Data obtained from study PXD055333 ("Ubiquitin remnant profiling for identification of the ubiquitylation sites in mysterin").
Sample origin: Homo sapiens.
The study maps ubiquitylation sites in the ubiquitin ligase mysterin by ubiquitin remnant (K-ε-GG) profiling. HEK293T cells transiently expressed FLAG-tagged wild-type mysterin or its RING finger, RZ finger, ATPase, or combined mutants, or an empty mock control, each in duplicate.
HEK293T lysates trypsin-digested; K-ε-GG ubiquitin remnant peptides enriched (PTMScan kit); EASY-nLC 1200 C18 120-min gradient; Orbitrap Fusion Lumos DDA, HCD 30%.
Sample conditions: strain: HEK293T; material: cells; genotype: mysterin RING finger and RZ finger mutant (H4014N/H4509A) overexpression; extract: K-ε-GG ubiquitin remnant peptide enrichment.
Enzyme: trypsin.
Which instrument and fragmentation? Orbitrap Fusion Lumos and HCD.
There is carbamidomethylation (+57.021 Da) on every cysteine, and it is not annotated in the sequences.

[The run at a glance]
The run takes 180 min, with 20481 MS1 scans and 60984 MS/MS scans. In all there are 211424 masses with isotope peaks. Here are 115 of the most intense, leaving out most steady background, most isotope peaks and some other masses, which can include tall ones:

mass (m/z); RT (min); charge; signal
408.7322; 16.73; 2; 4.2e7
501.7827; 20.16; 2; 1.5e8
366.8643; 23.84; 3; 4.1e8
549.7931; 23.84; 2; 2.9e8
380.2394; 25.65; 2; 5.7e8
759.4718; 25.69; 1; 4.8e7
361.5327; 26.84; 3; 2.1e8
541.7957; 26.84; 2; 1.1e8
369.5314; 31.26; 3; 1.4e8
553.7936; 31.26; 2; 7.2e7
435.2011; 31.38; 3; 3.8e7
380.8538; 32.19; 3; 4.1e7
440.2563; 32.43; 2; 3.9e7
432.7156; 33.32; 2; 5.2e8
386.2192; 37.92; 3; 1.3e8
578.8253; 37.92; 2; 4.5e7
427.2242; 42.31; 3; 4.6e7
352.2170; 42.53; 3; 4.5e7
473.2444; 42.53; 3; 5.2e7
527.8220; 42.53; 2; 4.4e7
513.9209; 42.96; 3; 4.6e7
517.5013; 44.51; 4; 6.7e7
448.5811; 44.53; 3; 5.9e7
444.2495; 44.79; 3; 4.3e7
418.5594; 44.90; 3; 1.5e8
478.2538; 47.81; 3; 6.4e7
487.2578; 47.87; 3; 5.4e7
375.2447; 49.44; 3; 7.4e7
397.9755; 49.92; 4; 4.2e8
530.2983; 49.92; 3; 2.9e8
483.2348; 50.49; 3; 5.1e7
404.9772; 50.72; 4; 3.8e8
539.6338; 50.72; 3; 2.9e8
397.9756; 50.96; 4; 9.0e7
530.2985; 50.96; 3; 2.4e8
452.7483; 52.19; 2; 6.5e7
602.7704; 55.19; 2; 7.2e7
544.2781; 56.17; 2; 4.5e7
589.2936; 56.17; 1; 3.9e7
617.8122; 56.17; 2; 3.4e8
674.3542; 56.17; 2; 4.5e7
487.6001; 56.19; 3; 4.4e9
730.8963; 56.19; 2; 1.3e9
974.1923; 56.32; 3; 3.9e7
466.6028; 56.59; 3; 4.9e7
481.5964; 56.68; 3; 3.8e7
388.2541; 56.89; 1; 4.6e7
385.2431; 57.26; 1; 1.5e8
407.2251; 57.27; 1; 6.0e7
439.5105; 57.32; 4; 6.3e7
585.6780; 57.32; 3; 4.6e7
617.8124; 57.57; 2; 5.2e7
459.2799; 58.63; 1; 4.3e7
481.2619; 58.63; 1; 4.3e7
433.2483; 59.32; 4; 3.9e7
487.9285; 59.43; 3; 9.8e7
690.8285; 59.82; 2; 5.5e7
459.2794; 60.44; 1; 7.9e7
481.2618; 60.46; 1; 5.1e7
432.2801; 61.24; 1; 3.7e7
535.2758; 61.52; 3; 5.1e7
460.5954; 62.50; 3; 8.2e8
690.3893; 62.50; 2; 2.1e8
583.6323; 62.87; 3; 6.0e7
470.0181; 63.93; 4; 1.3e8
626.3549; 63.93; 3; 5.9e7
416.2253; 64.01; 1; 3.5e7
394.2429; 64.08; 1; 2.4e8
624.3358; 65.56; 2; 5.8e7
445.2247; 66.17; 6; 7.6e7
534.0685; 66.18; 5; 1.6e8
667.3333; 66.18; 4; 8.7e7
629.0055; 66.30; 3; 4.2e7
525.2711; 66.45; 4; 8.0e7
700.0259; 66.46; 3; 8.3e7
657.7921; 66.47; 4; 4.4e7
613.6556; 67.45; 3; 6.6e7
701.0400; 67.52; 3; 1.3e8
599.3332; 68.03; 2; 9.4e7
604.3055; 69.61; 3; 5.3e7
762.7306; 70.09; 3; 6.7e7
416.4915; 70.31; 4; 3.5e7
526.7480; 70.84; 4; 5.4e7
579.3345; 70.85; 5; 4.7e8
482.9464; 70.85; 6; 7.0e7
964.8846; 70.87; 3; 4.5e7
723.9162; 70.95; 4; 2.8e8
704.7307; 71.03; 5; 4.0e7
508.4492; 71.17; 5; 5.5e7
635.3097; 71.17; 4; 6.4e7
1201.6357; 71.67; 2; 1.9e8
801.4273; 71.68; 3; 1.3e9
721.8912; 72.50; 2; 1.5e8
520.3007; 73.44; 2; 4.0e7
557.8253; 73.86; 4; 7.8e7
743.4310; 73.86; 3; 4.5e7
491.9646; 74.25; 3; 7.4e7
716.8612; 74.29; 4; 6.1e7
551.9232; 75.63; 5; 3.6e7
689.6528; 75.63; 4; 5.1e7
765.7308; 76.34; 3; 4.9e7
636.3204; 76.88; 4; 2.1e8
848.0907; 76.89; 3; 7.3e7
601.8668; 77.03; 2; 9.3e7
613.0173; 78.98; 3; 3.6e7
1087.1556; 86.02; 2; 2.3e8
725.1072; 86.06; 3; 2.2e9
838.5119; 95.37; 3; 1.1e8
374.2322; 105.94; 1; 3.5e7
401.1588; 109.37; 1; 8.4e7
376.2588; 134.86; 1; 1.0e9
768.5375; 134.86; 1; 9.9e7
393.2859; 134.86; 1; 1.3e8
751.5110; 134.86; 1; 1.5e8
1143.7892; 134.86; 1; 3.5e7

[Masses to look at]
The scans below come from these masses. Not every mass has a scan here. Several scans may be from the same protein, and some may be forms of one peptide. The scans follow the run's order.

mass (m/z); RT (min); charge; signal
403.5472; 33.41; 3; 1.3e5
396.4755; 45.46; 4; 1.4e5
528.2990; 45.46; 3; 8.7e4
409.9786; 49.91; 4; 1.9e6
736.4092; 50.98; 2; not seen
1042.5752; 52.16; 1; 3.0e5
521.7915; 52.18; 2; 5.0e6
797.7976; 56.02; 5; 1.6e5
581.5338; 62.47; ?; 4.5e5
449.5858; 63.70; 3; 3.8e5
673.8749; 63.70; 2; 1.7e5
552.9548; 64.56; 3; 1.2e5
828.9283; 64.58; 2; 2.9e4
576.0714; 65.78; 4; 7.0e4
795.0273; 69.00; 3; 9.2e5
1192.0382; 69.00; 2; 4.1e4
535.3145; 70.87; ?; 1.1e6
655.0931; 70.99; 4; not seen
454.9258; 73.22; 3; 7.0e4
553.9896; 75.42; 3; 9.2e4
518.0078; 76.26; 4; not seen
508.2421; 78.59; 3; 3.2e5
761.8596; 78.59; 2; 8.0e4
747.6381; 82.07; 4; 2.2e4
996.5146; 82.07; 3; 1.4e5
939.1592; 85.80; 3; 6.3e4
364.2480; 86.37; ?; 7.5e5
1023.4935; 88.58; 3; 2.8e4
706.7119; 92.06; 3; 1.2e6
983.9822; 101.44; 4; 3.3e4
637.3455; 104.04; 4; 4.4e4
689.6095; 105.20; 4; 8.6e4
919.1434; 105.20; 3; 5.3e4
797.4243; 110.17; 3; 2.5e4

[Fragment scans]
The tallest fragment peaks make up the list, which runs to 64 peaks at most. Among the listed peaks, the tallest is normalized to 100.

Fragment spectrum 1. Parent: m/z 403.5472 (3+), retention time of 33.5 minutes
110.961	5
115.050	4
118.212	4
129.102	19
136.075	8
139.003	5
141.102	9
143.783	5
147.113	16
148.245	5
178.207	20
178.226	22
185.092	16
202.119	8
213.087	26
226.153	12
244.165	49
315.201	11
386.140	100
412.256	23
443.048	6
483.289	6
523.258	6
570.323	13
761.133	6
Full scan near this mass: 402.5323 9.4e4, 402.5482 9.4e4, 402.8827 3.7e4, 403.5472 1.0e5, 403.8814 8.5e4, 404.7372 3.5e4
Candidate sequences: {"PDPSK[GG]SAPAPK": "very high"}
From: Histone H2B type 3-B (H2BC26, Q8N257)
Marked peaks:
m/z 129.102: y1-H2O
m/z 147.113: y1
m/z 185.092: a2
m/z 213.087: b2
m/z 226.153: y2-H2O
m/z 244.165: y2
m/z 315.201: y3
m/z 412.256: y4
m/z 483.289: y5
m/z 570.323: y6

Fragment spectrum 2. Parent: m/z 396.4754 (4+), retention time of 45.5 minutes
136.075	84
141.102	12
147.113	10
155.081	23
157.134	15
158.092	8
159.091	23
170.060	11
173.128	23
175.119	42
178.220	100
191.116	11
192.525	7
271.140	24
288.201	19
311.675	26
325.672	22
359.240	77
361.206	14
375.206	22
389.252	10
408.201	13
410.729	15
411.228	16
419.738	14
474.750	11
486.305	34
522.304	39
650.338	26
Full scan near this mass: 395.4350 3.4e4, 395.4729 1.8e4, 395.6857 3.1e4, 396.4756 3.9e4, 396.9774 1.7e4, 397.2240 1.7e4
Candidate sequences: {"VK[GG]GGGHVAQIYAIR": "very high"}
From: Small ribosomal subunit protein uS9 (RPS16, P62249)
Marked peaks:
m/z 136.075: imm(Y)
m/z 158.092: y1-NH3
m/z 175.119: y1
m/z 191.116: b3-H2O²⁺
m/z 288.201: y2
m/z 325.672: b6²⁺
m/z 359.240: y3
m/z 375.206: b7²⁺
m/z 410.729: b8²⁺
m/z 474.750: b9²⁺
m/z 522.304: y4
m/z 650.338: b6

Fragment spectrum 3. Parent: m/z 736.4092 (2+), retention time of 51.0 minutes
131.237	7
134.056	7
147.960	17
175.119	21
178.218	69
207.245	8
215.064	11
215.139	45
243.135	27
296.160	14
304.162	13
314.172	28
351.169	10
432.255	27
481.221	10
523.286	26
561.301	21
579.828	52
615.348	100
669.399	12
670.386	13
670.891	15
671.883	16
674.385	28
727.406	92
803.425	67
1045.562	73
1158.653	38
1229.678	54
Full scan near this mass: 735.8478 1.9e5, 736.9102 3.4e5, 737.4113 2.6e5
Candidate sequences: {"EIALK[GG]ELEKER": "very high"}
From: Butyrophilin subfamily 2 member A1 (BTN2A1, Q7KYR7)
Marked peaks:
m/z 175.119: y1
m/z 215.139: a2
m/z 243.135: b2
m/z 296.160: b3-H2O
m/z 304.162: y2
m/z 314.172: b3
m/z 432.255: y3
m/z 523.286: y7²⁺
m/z 561.301: y4
m/z 579.828: y8²⁺
m/z 615.348: y9²⁺
m/z 669.399: b5
m/z 671.883: y10²⁺
m/z 674.385: y5
m/z 727.406: precursor-H2O²⁺
m/z 803.425: y6
m/z 1045.562: y7
m/z 1158.653: y8
m/z 1229.678: y9

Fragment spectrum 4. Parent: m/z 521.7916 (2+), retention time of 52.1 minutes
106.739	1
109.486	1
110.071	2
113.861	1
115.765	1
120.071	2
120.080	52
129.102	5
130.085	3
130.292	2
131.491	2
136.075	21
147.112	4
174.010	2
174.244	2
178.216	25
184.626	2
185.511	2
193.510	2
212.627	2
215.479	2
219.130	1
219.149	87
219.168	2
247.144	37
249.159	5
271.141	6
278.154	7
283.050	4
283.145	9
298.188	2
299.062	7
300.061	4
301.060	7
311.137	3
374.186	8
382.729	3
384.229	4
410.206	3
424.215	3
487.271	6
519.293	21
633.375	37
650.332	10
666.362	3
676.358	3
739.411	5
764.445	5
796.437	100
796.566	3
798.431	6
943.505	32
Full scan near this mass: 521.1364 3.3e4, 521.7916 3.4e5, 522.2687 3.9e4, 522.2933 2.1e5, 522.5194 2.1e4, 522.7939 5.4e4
Candidate sequences: {"VFYLK[GG]MK": "very high"}
From: 14-3-3 protein zeta/delta (YWHAZ, P63104) (or a close relative)
Marked peaks:
m/z 120.080: imm(F)
m/z 129.102: y1-H2O
m/z 130.085: y1-NH3
m/z 136.075: imm(Y)
m/z 147.112: y1
m/z 219.149: a2
m/z 247.144: b2
m/z 278.154: y2
m/z 283.145: FY-CO internal
m/z 311.137: FY internal
m/z 374.186: K[GG]M internal
m/z 410.206: b3
m/z 487.271: LK[GG]M internal
m/z 519.293: YLK[GG] internal
m/z 633.375: y4
m/z 650.332: YLK[GG]M internal
m/z 666.362: FYLK[GG] internal
m/z 796.437: y5
m/z 943.505: y6

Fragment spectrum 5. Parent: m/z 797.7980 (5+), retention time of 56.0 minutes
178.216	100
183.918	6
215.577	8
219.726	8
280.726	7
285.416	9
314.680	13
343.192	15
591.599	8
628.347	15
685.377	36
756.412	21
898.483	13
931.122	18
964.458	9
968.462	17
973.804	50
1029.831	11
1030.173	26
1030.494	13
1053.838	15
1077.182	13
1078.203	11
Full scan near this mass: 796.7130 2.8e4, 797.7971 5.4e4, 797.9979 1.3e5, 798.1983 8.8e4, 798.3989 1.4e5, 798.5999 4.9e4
Candidate sequences: {"KAEAAAAAMATPARPGEAEDAAERPLQDEPAAAAGPGK[GG]GR": "low"}
From: Zinc finger CCHC domain-containing protein 3 (ZCCHC3, Q9NUD5), if the peptide is right
Marked peaks:
m/z 314.680: y5²⁺
m/z 343.192: y6²⁺
m/z 628.347: y5
m/z 685.377: y6
m/z 756.412: y7
m/z 898.483: y9
m/z 973.804: b29³⁺
m/z 1029.831: b31³⁺
m/z 1030.173: b31³⁺ M+1
m/z 1077.182: b33³⁺

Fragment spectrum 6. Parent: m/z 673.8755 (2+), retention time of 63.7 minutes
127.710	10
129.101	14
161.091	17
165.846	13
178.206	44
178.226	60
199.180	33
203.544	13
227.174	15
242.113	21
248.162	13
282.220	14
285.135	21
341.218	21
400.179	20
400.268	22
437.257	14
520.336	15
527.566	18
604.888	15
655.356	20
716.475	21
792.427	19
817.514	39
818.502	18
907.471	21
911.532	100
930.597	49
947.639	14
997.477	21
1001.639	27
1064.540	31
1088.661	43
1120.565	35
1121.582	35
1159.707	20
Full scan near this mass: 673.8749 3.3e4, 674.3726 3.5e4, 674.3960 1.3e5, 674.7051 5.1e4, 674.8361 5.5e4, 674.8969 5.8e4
Candidate sequences: {"ILNVDEFVK[GG]R": "high"}
From: Integrator complex subunit 7 (INTS7, Q9NVH2)
Marked peaks:
m/z 199.180: a2
m/z 227.174: b2
m/z 341.218: b3
m/z 792.427: y5
m/z 907.471: y6
m/z 1120.565: y8

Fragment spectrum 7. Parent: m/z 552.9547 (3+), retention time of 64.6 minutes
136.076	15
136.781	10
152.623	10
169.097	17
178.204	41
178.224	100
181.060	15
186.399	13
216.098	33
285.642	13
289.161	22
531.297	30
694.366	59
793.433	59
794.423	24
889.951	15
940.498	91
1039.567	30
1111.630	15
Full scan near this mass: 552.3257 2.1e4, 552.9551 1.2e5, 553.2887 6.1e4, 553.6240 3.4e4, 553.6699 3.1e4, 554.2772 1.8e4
Candidate sequences: {"SQFSPAVFVYK[GG]GGR": "very high"}
From: Butyrophilin subfamily 2 member A1 (BTN2A1, Q7KYR7) (or a close relative)
Marked peaks:
m/z 136.076: imm(Y)
m/z 169.097: PA internal
m/z 216.098: b2
m/z 289.161: y3
m/z 531.297: y4
m/z 694.366: y5
m/z 793.433: y6
m/z 940.498: y7
m/z 1039.567: y8

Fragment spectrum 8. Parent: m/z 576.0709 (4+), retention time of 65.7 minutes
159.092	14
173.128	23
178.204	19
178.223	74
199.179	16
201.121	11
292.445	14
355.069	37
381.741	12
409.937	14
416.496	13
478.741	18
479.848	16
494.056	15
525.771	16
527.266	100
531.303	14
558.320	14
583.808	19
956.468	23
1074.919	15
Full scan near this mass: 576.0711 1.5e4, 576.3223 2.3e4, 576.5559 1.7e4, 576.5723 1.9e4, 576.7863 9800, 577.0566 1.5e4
Candidate sequences: {"KIHALTITWALPPQQQHYR": "low"}
From: Nardilysin (NRDC, O43847), if the peptide is right
Marked peaks:
m/z 159.092: imm(W)
m/z 478.741: y7²⁺
m/z 527.266: y8²⁺
m/z 583.808: y9²⁺
m/z 956.468: y7

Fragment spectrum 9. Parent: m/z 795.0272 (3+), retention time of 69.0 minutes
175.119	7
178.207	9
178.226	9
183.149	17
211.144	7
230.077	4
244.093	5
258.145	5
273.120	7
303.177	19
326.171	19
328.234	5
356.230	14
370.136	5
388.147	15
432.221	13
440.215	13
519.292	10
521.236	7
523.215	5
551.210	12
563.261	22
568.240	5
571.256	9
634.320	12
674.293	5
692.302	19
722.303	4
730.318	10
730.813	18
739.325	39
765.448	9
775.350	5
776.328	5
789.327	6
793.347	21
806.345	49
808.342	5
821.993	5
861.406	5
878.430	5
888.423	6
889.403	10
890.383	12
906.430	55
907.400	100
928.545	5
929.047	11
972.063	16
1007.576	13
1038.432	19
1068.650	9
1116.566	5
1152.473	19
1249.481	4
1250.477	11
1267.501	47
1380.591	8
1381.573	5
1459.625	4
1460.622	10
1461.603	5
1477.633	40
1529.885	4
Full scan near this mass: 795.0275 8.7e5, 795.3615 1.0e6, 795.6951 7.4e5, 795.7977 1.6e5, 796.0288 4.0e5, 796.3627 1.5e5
Candidate sequences: {"SGQDYK[GG]IPIDNMTNEMEQR": "very high"}
From: Integrator complex subunit 7 (INTS7, Q9NVH2)
Marked peaks:
m/z 175.119: y1
m/z 183.149: IP-CO internal
m/z 211.144: IP internal
m/z 230.077: DN internal
m/z 244.093: QD internal
m/z 273.120: b3
m/z 303.177: y2
m/z 326.171: PID internal
m/z 328.234: K[GG]I-CO internal
m/z 356.230: K[GG]I internal
m/z 370.136: b4-H2O
m/z 388.147: b4
m/z 432.221: y3
m/z 440.215: PIDN internal
m/z 519.292: YK[GG]I internal
m/z 521.236: DYK[GG] internal
m/z 523.215: a5
m/z 551.210: b5
m/z 563.261: y4
m/z 571.256: PIDNM internal
m/z 634.320: DYK[GG]I internal
m/z 674.293: y5-H2O
m/z 692.302: y5
m/z 730.813: y12-NH3²⁺
m/z 739.325: y12²⁺
m/z 776.328: b6-NH3
m/z 789.327: y6-NH3
m/z 793.347: b6
m/z 806.345: y6
m/z 878.430: a7
m/z 888.423: b7-H2O
m/z 889.403: b7-NH3
m/z 906.430: b7
m/z 907.400: y7
m/z 1038.432: y8
m/z 1116.566: b9
m/z 1152.473: y9
m/z 1249.481: y10-H2O
m/z 1250.477: y10-NH3
m/z 1267.501: y10
m/z 1380.591: y11
m/z 1460.622: y12-NH3
m/z 1477.633: y12

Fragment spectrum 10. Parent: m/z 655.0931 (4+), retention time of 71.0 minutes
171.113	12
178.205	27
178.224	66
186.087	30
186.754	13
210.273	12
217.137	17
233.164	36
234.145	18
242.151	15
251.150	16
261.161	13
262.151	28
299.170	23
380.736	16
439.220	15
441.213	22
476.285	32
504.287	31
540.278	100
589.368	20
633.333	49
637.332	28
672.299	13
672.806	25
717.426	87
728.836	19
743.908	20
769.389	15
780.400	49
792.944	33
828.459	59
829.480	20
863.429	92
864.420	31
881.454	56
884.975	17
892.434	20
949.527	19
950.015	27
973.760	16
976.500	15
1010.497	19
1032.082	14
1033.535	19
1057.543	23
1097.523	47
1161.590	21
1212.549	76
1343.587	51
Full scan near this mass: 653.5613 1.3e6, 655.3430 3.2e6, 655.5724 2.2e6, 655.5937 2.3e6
Candidate sequences: {"FLNDTEELAVARPEDTVGALK[GG]SK": "high"}
From: Transmembrane and ubiquitin-like domain-containing protein 2 (TMUB2, Q71RG4)
Marked peaks:
m/z 233.164: a2
m/z 234.145: y2
m/z 242.151: AVA internal
m/z 261.161: b2
m/z 476.285: y3
m/z 589.368: y4
m/z 717.426: y6
m/z 792.944: y14²⁺
m/z 828.459: y15²⁺
m/z 892.434: b16-H2O²⁺
m/z 949.527: y17²⁺

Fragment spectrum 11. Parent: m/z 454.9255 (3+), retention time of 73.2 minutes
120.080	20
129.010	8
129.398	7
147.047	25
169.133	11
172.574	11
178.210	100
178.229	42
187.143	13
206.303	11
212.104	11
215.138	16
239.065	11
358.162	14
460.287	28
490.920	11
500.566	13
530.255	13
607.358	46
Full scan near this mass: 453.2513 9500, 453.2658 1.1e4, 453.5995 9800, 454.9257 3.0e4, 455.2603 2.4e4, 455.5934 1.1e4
Candidate sequences: {"ATIEDILFK[GG]AK": "low", "ATIEDILFKAK[GG]": "very low"}
Same sequence; the site is what is uncertain.
From: General transcription factor IIH subunit 2-like protein (GTF2H2C, Q6P1K8) (or a close relative)
Marked peaks, assuming the first:
m/z 120.080: imm(F)
m/z 358.162: IED internal
m/z 460.287: y3
m/z 530.255: b5
m/z 607.358: y4

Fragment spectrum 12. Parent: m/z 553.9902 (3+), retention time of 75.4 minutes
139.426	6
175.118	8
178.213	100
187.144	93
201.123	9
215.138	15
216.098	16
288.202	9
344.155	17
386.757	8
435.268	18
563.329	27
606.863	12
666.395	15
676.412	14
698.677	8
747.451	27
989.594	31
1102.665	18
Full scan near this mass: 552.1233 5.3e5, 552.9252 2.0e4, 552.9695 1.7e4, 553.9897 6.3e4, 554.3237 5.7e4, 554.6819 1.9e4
Candidate sequences: {"TISQQIK[GG]ALQFLR": "very high"}
From: E3 ubiquitin-protein ligase UBR2 (UBR2, Q8IWV8)
Marked peaks:
m/z 175.118: y1
m/z 187.144: a2
m/z 201.123: IS internal
m/z 215.138: b2
m/z 216.098: SQ internal
m/z 288.202: y2
m/z 344.155: SQQ internal
m/z 435.268: y3
m/z 563.329: y4
m/z 676.412: y5
m/z 747.451: y6
m/z 989.594: y7
m/z 1102.665: y8

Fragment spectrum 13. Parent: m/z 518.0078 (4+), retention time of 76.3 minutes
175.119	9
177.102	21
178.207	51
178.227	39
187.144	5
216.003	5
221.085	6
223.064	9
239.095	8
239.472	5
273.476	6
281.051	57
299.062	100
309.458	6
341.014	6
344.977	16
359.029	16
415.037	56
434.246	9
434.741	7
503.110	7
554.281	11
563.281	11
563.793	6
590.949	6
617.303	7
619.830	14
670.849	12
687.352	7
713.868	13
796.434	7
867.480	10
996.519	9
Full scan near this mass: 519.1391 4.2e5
Candidate sequences: {"GFQYFSTLEEAEK[GG]HLR": "high"}
From: Sodium-independent sulfate anion transporter (SLC26A11, Q86WA9)
Marked peaks:
m/z 175.119: y1
m/z 177.102: a2
m/z 434.246: y6²⁺
m/z 554.281: y8-H2O²⁺
m/z 563.281: y8²⁺
m/z 619.830: y9²⁺
m/z 713.868: y11²⁺
m/z 796.434: y5
m/z 867.480: y6
m/z 996.519: y7

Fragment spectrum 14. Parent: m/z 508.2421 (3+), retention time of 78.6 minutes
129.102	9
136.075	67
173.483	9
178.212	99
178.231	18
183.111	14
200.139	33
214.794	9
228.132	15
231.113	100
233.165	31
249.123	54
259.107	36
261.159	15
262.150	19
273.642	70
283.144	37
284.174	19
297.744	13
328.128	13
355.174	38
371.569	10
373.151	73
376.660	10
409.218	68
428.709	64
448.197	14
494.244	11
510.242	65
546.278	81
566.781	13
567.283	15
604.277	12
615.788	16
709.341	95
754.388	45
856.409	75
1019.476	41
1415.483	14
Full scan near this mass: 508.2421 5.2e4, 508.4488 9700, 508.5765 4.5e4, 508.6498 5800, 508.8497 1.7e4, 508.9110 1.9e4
Candidate sequences: {"EFNLYFYHFSR": "very high"}
From: E3 ubiquitin-protein ligase UBR2 (UBR2, Q8IWV8)
Marked peaks:
m/z 136.075: imm(Y)
m/z 200.139: NL-CO internal
m/z 228.132: NL internal
m/z 249.123: a2
m/z 259.107: b2-H2O
m/z 262.150: y2
m/z 273.642: y4²⁺
m/z 355.174: y5²⁺
m/z 373.151: b3-H2O
m/z 409.218: y3
m/z 428.709: y6²⁺
m/z 448.197: FYH internal
m/z 510.242: y7²⁺
m/z 546.278: y4
m/z 566.781: y8²⁺
m/z 567.283: y8²⁺ M+1
m/z 709.341: y5
m/z 856.409: y6
m/z 1019.476: y7

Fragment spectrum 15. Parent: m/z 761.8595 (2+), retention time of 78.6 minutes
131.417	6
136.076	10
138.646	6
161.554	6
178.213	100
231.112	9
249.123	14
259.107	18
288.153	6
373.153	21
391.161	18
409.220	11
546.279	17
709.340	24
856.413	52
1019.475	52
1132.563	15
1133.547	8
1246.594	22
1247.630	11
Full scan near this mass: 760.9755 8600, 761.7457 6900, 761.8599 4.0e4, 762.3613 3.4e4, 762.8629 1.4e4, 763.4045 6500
The same neutral mass as scan 14, in a different charge state and at about the same time. Shared peaks include that scan's y3, y4, y5, y6 and y7.
Candidate sequences: {"EFNLYFYHFSR": "very high"}
From: E3 ubiquitin-protein ligase UBR2 (UBR2, Q8IWV8)
Marked peaks:
m/z 136.076: imm(Y)
m/z 249.123: a2
m/z 259.107: b2-H2O
m/z 373.153: b3-H2O
m/z 391.161: b3
m/z 409.220: y3
m/z 546.279: y4
m/z 709.340: y5
m/z 856.413: y6
m/z 1019.475: y7
m/z 1132.563: y8
m/z 1246.594: y9

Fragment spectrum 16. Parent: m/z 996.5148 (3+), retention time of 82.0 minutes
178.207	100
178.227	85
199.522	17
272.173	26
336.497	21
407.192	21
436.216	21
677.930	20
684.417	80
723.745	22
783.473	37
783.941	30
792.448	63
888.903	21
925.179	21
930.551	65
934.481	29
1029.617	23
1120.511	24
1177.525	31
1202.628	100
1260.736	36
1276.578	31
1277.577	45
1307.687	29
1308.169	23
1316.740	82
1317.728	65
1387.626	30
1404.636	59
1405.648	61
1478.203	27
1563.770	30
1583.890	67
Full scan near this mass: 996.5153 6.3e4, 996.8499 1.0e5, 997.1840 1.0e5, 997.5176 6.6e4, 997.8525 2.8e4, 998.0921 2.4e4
Candidate sequences: {"YGGPPPDSVYSGVQPGIGTEVFVGK[GG]IPR": "high"}
From: Heterogeneous nuclear ribonucleoprotein R (HNRNPR, O43390)
Marked peaks:
m/z 272.173: y2
m/z 407.192: PPPD internal
m/z 684.417: y5
m/z 783.473: y6
m/z 783.941: y14-NH3²⁺
m/z 792.448: y14²⁺
m/z 930.551: y7
m/z 1029.617: y8
m/z 1120.511: b11
m/z 1177.525: b12
m/z 1276.578: b13
m/z 1277.577: b13 M+1
m/z 1316.740: y11
m/z 1387.626: b14-NH3
m/z 1404.636: b14
m/z 1405.648: b14 M+1
m/z 1583.890: y14

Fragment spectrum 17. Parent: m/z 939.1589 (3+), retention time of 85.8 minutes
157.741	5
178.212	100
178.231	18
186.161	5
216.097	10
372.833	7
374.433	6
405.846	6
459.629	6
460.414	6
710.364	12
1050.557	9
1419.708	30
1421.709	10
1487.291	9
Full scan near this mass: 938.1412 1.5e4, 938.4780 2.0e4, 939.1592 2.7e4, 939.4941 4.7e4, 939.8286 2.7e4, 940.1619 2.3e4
Candidate sequences: {"SQLSK[GG]PWGITALPSGQFVVTDVEGGK": "low"}
From: E3 ubiquitin-protein ligase TRIM32 (TRIM32, Q13049), if the peptide is right
Marked peaks:
m/z 216.097: b2
m/z 710.364: y14²⁺
m/z 1050.557: y10
m/z 1419.708: y14

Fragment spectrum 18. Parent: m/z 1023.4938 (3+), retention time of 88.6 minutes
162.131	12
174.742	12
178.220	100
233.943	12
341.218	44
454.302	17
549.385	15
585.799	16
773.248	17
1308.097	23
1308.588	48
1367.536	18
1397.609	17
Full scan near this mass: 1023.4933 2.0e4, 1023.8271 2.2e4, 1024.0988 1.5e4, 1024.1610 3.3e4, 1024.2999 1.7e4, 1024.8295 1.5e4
Candidate sequences: {"LINLPEDYSSLINQASNFSCPK[GG]SGGDK": "low", "LINLPEDYSSLINQASNFSCPKSGGDK[GG]": "very low"}
Same sequence; the site is what is uncertain.
From: E3 ubiquitin-protein ligase UBR2 (UBR2, Q8IWV8), if the peptide is right
Marked peaks, assuming the first:
m/z 341.218: b3
m/z 454.302: b4
m/z 1308.097: y23²⁺
m/z 1308.588: y23²⁺ M+1
m/z 1397.609: y12

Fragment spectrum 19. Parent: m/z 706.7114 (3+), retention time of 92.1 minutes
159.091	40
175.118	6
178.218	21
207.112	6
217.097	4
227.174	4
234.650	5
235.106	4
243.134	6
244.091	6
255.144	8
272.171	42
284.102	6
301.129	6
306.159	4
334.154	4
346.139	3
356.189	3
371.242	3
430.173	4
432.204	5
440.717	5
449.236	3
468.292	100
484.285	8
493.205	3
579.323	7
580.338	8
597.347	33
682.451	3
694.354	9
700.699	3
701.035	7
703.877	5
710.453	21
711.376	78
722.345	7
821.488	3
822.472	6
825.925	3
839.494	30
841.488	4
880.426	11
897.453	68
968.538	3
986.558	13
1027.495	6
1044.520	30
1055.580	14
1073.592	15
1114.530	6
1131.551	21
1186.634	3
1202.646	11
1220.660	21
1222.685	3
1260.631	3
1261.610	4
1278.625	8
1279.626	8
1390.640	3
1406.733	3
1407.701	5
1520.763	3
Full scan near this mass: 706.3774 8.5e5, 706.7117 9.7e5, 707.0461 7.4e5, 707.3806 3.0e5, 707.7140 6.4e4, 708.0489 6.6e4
Candidate sequences: {"KNQLLLEFSFWNEPVPR isolated at M+1": "high"}
From: Protein NipSnap homolog 2 (NIPSNAP2, O75323)
Marked peaks:
m/z 159.091: imm(W)
m/z 175.118: y1
m/z 207.112: FS-CO internal
m/z 217.097: FS-H2O internal
m/z 227.174: LL internal
m/z 234.650: y4²⁺
m/z 235.106: FS internal
m/z 243.134: LE internal
m/z 244.091: NE internal
m/z 255.144: y2-NH3
m/z 272.171: y2
m/z 301.129: WN internal
m/z 306.159: FW-CO internal
m/z 334.154: FW internal
m/z 356.189: y6²⁺
m/z 371.242: y3
m/z 430.173: WNE internal
m/z 440.717: y7-NH3²⁺
m/z 449.236: y7²⁺
m/z 468.292: y4
m/z 484.285: b4
m/z 579.323: y5-H2O
m/z 580.338: b5-NH3
m/z 694.354: y6-NH3
m/z 700.699: precursor-NH3³⁺
m/z 701.035: precursor-NH3³⁺ M+1
m/z 703.877: b11²⁺
m/z 710.453: b6
m/z 711.376: y6
m/z 821.488: b7-H2O
m/z 822.472: b7-NH3
m/z 839.494: b7
m/z 880.426: y7-NH3
m/z 897.453: y7
m/z 968.538: b8-H2O
m/z 986.558: b8
m/z 1027.495: y8-NH3
m/z 1044.520: y8
m/z 1055.580: b9-H2O
m/z 1073.592: b9
m/z 1114.530: y9-NH3
m/z 1131.551: y9
m/z 1202.646: b10-H2O
m/z 1220.660: b10
m/z 1261.610: y10-NH3
m/z 1278.625: y10
m/z 1279.626: y10 M+1
m/z 1390.640: y11-NH3
m/z 1406.733: b11
m/z 1520.763: b12

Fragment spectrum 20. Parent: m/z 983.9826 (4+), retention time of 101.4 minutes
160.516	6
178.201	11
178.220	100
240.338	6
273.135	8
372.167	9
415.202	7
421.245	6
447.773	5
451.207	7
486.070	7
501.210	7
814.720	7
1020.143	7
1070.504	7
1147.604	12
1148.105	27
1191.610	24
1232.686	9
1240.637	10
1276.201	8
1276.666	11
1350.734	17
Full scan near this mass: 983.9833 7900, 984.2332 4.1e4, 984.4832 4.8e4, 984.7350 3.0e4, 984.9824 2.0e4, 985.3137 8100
Candidate sequences: {"NWAEVFGEGNMFAVSPVSTFQK[GG]EPHGWVVDLVNK": "low"}
From: Ubiquitin carboxyl-terminal hydrolase 24 (USP24, Q9UPU5), if the peptide is right
Marked peaks:
m/z 273.135: a2
m/z 372.167: b3
m/z 501.210: b4
m/z 1147.604: y19²⁺
m/z 1148.105: y19²⁺ M+1
m/z 1240.637: y21²⁺

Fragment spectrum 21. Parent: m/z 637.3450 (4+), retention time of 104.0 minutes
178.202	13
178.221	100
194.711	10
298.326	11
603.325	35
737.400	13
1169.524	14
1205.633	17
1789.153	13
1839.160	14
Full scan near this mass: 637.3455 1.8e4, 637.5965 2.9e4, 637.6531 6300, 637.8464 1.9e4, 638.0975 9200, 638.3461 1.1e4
Candidate sequences: {"MIHELLLALSGYPGSIFTWNKR": "low"}
From: Gamma-tubulin complex component 4 (TUBGCP4, Q9UGJ1), if the peptide is right
Marked peaks:
m/z 603.325: y4
m/z 737.400: b6
m/z 1205.633: y10

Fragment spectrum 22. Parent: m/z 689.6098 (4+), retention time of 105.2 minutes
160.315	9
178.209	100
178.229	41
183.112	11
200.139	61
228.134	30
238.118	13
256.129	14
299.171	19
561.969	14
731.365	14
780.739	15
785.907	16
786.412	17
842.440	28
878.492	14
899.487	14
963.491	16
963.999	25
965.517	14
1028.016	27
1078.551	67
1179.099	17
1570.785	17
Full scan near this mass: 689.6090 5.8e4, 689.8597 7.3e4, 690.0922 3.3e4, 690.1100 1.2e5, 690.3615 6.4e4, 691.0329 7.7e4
Candidate sequences: {"NLATTVTEEILEK[GG]SFSEFGKLER": "high", "NLATTVTEEILEKSFSEFGK[GG]LER": "very low"}
Same sequence; the site is what is uncertain.
From: Heterogeneous nuclear ribonucleoprotein R (HNRNPR, O43390)
Marked peaks, assuming the first:
m/z 200.139: a2
m/z 228.134: b2
m/z 299.171: b3
m/z 561.969: y13³⁺
m/z 785.907: y12²⁺
m/z 786.412: y12²⁺ M+1
m/z 842.440: y13²⁺
m/z 963.491: y15²⁺
m/z 963.999: y15²⁺ M+1
m/z 965.517: y8
m/z 1028.016: y16²⁺
m/z 1078.551: y17²⁺
m/z 1570.785: y12

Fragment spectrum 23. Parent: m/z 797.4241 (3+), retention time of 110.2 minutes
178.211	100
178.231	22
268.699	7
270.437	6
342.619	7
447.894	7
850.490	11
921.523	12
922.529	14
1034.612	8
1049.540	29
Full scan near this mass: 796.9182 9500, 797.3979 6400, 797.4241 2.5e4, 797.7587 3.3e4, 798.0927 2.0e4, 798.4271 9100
Candidate sequences: {"MIHELLLALSGYPGSIFTWNK": "low"}
From: Gamma-tubulin complex component 4 (TUBGCP4, Q9UGJ1), if the peptide is right
Marked peaks:
m/z 850.490: b7
m/z 921.523: b8
m/z 1034.612: b9
m/z 1049.540: y9

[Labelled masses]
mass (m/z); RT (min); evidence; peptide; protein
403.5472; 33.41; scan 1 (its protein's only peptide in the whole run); PDPSK[GG]SAPAPK; H2BC26 (rests on one peptide)
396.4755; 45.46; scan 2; VK[GG]GGGHVAQIYAIR; RPS16
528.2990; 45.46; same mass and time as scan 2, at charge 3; VK[GG]GGGHVAQIYAIR; RPS16
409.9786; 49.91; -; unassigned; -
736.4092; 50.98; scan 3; EIALK[GG]ELEKER; BTN2A1
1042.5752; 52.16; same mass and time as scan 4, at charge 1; VFYLK[GG]MK; YWHAZ (or a close relative)
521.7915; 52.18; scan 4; VFYLK[GG]MK; YWHAZ (or a close relative)
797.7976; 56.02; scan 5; KAEAAAAAMATPARPGEAEDAAERPLQDEPAAAAGPGK[GG]GR (uncertain); ZCCHC3, if the peptide is right
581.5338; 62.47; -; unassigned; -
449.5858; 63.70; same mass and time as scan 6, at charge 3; ILNVDEFVK[GG]R; INTS7
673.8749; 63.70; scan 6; ILNVDEFVK[GG]R; INTS7
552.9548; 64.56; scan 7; SQFSPAVFVYK[GG]GGR; BTN2A1 (or a close relative)
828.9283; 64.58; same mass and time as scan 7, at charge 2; SQFSPAVFVYK[GG]GGR; BTN2A1 (or a close relative)
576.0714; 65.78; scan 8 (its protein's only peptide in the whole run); KIHALTITWALPPQQQHYR (uncertain); NRDC, if the peptide is right (rests on one peptide)
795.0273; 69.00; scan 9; SGQDYK[GG]IPIDNMTNEMEQR; INTS7
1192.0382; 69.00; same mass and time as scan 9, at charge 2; SGQDYK[GG]IPIDNMTNEMEQR; INTS7
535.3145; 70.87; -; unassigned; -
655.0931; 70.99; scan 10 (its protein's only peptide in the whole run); FLNDTEELAVARPEDTVGALK[GG]SK; TMUB2 (rests on one peptide)
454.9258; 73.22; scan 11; ATIEDILFK[GG]AK (site uncertain); GTF2H2C (or a close relative)
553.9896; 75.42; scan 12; TISQQIK[GG]ALQFLR; UBR2
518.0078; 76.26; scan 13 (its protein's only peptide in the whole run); GFQYFSTLEEAEK[GG]HLR; SLC26A11 (rests on one peptide)
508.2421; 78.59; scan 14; EFNLYFYHFSR; UBR2
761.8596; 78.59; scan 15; EFNLYFYHFSR; UBR2
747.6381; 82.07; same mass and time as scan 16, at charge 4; YGGPPPDSVYSGVQPGIGTEVFVGK[GG]IPR; HNRNPR
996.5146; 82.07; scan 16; YGGPPPDSVYSGVQPGIGTEVFVGK[GG]IPR; HNRNPR
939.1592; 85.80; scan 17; SQLSK[GG]PWGITALPSGQFVVTDVEGGK (uncertain); TRIM32, if the peptide is right
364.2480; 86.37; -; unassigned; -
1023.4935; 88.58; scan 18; LINLPEDYSSLINQASNFSCPK[GG]SGGDK (uncertain); UBR2, if the peptide is right
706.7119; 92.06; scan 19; KNQLLLEFSFWNEPVPR isolated at M+1; NIPSNAP2
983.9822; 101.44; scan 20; NWAEVFGEGNMFAVSPVSTFQK[GG]EPHGWVVDLVNK (uncertain); USP24, if the peptide is right
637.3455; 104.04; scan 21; MIHELLLALSGYPGSIFTWNKR (uncertain); TUBGCP4, if the peptide is right
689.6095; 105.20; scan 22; NLATTVTEEILEK[GG]SFSEFGKLER (site uncertain); HNRNPR
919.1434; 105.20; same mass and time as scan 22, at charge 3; NLATTVTEEILEK[GG]SFSEFGKLER (site uncertain); HNRNPR
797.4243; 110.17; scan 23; MIHELLLALSGYPGSIFTWNK (uncertain); TUBGCP4, if the peptide is right

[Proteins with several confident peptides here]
- Scans 3 and 7: 2 peptides of Butyrophilin subfamily 2 member A1 (BTN2A1, Q7KYR7). These scans cover residues 69-82 and 291-301 of its 527 residues. 1 of the peptides could also come from a close relative.
- Scans 6 and 9: 2 peptides of Integrator complex subunit 7 (INTS7, Q9NVH2). These scans cover residues 97-106 and 862-880 of its 962 residues.
- Scans 12, 14 and 15: 2 peptides of E3 ubiquitin-protein ligase UBR2 (UBR2, Q8IWV8). These scans cover residues 840-850 and 1249-1261 of its 1755 residues. Scan 18 may belong here too.
- Scans 16 and 22: 2 peptides of Heterogeneous nuclear ribonucleoprotein R (HNRNPR, O43390). These scans cover residues 147-174 and 347-369 of its 633 residues.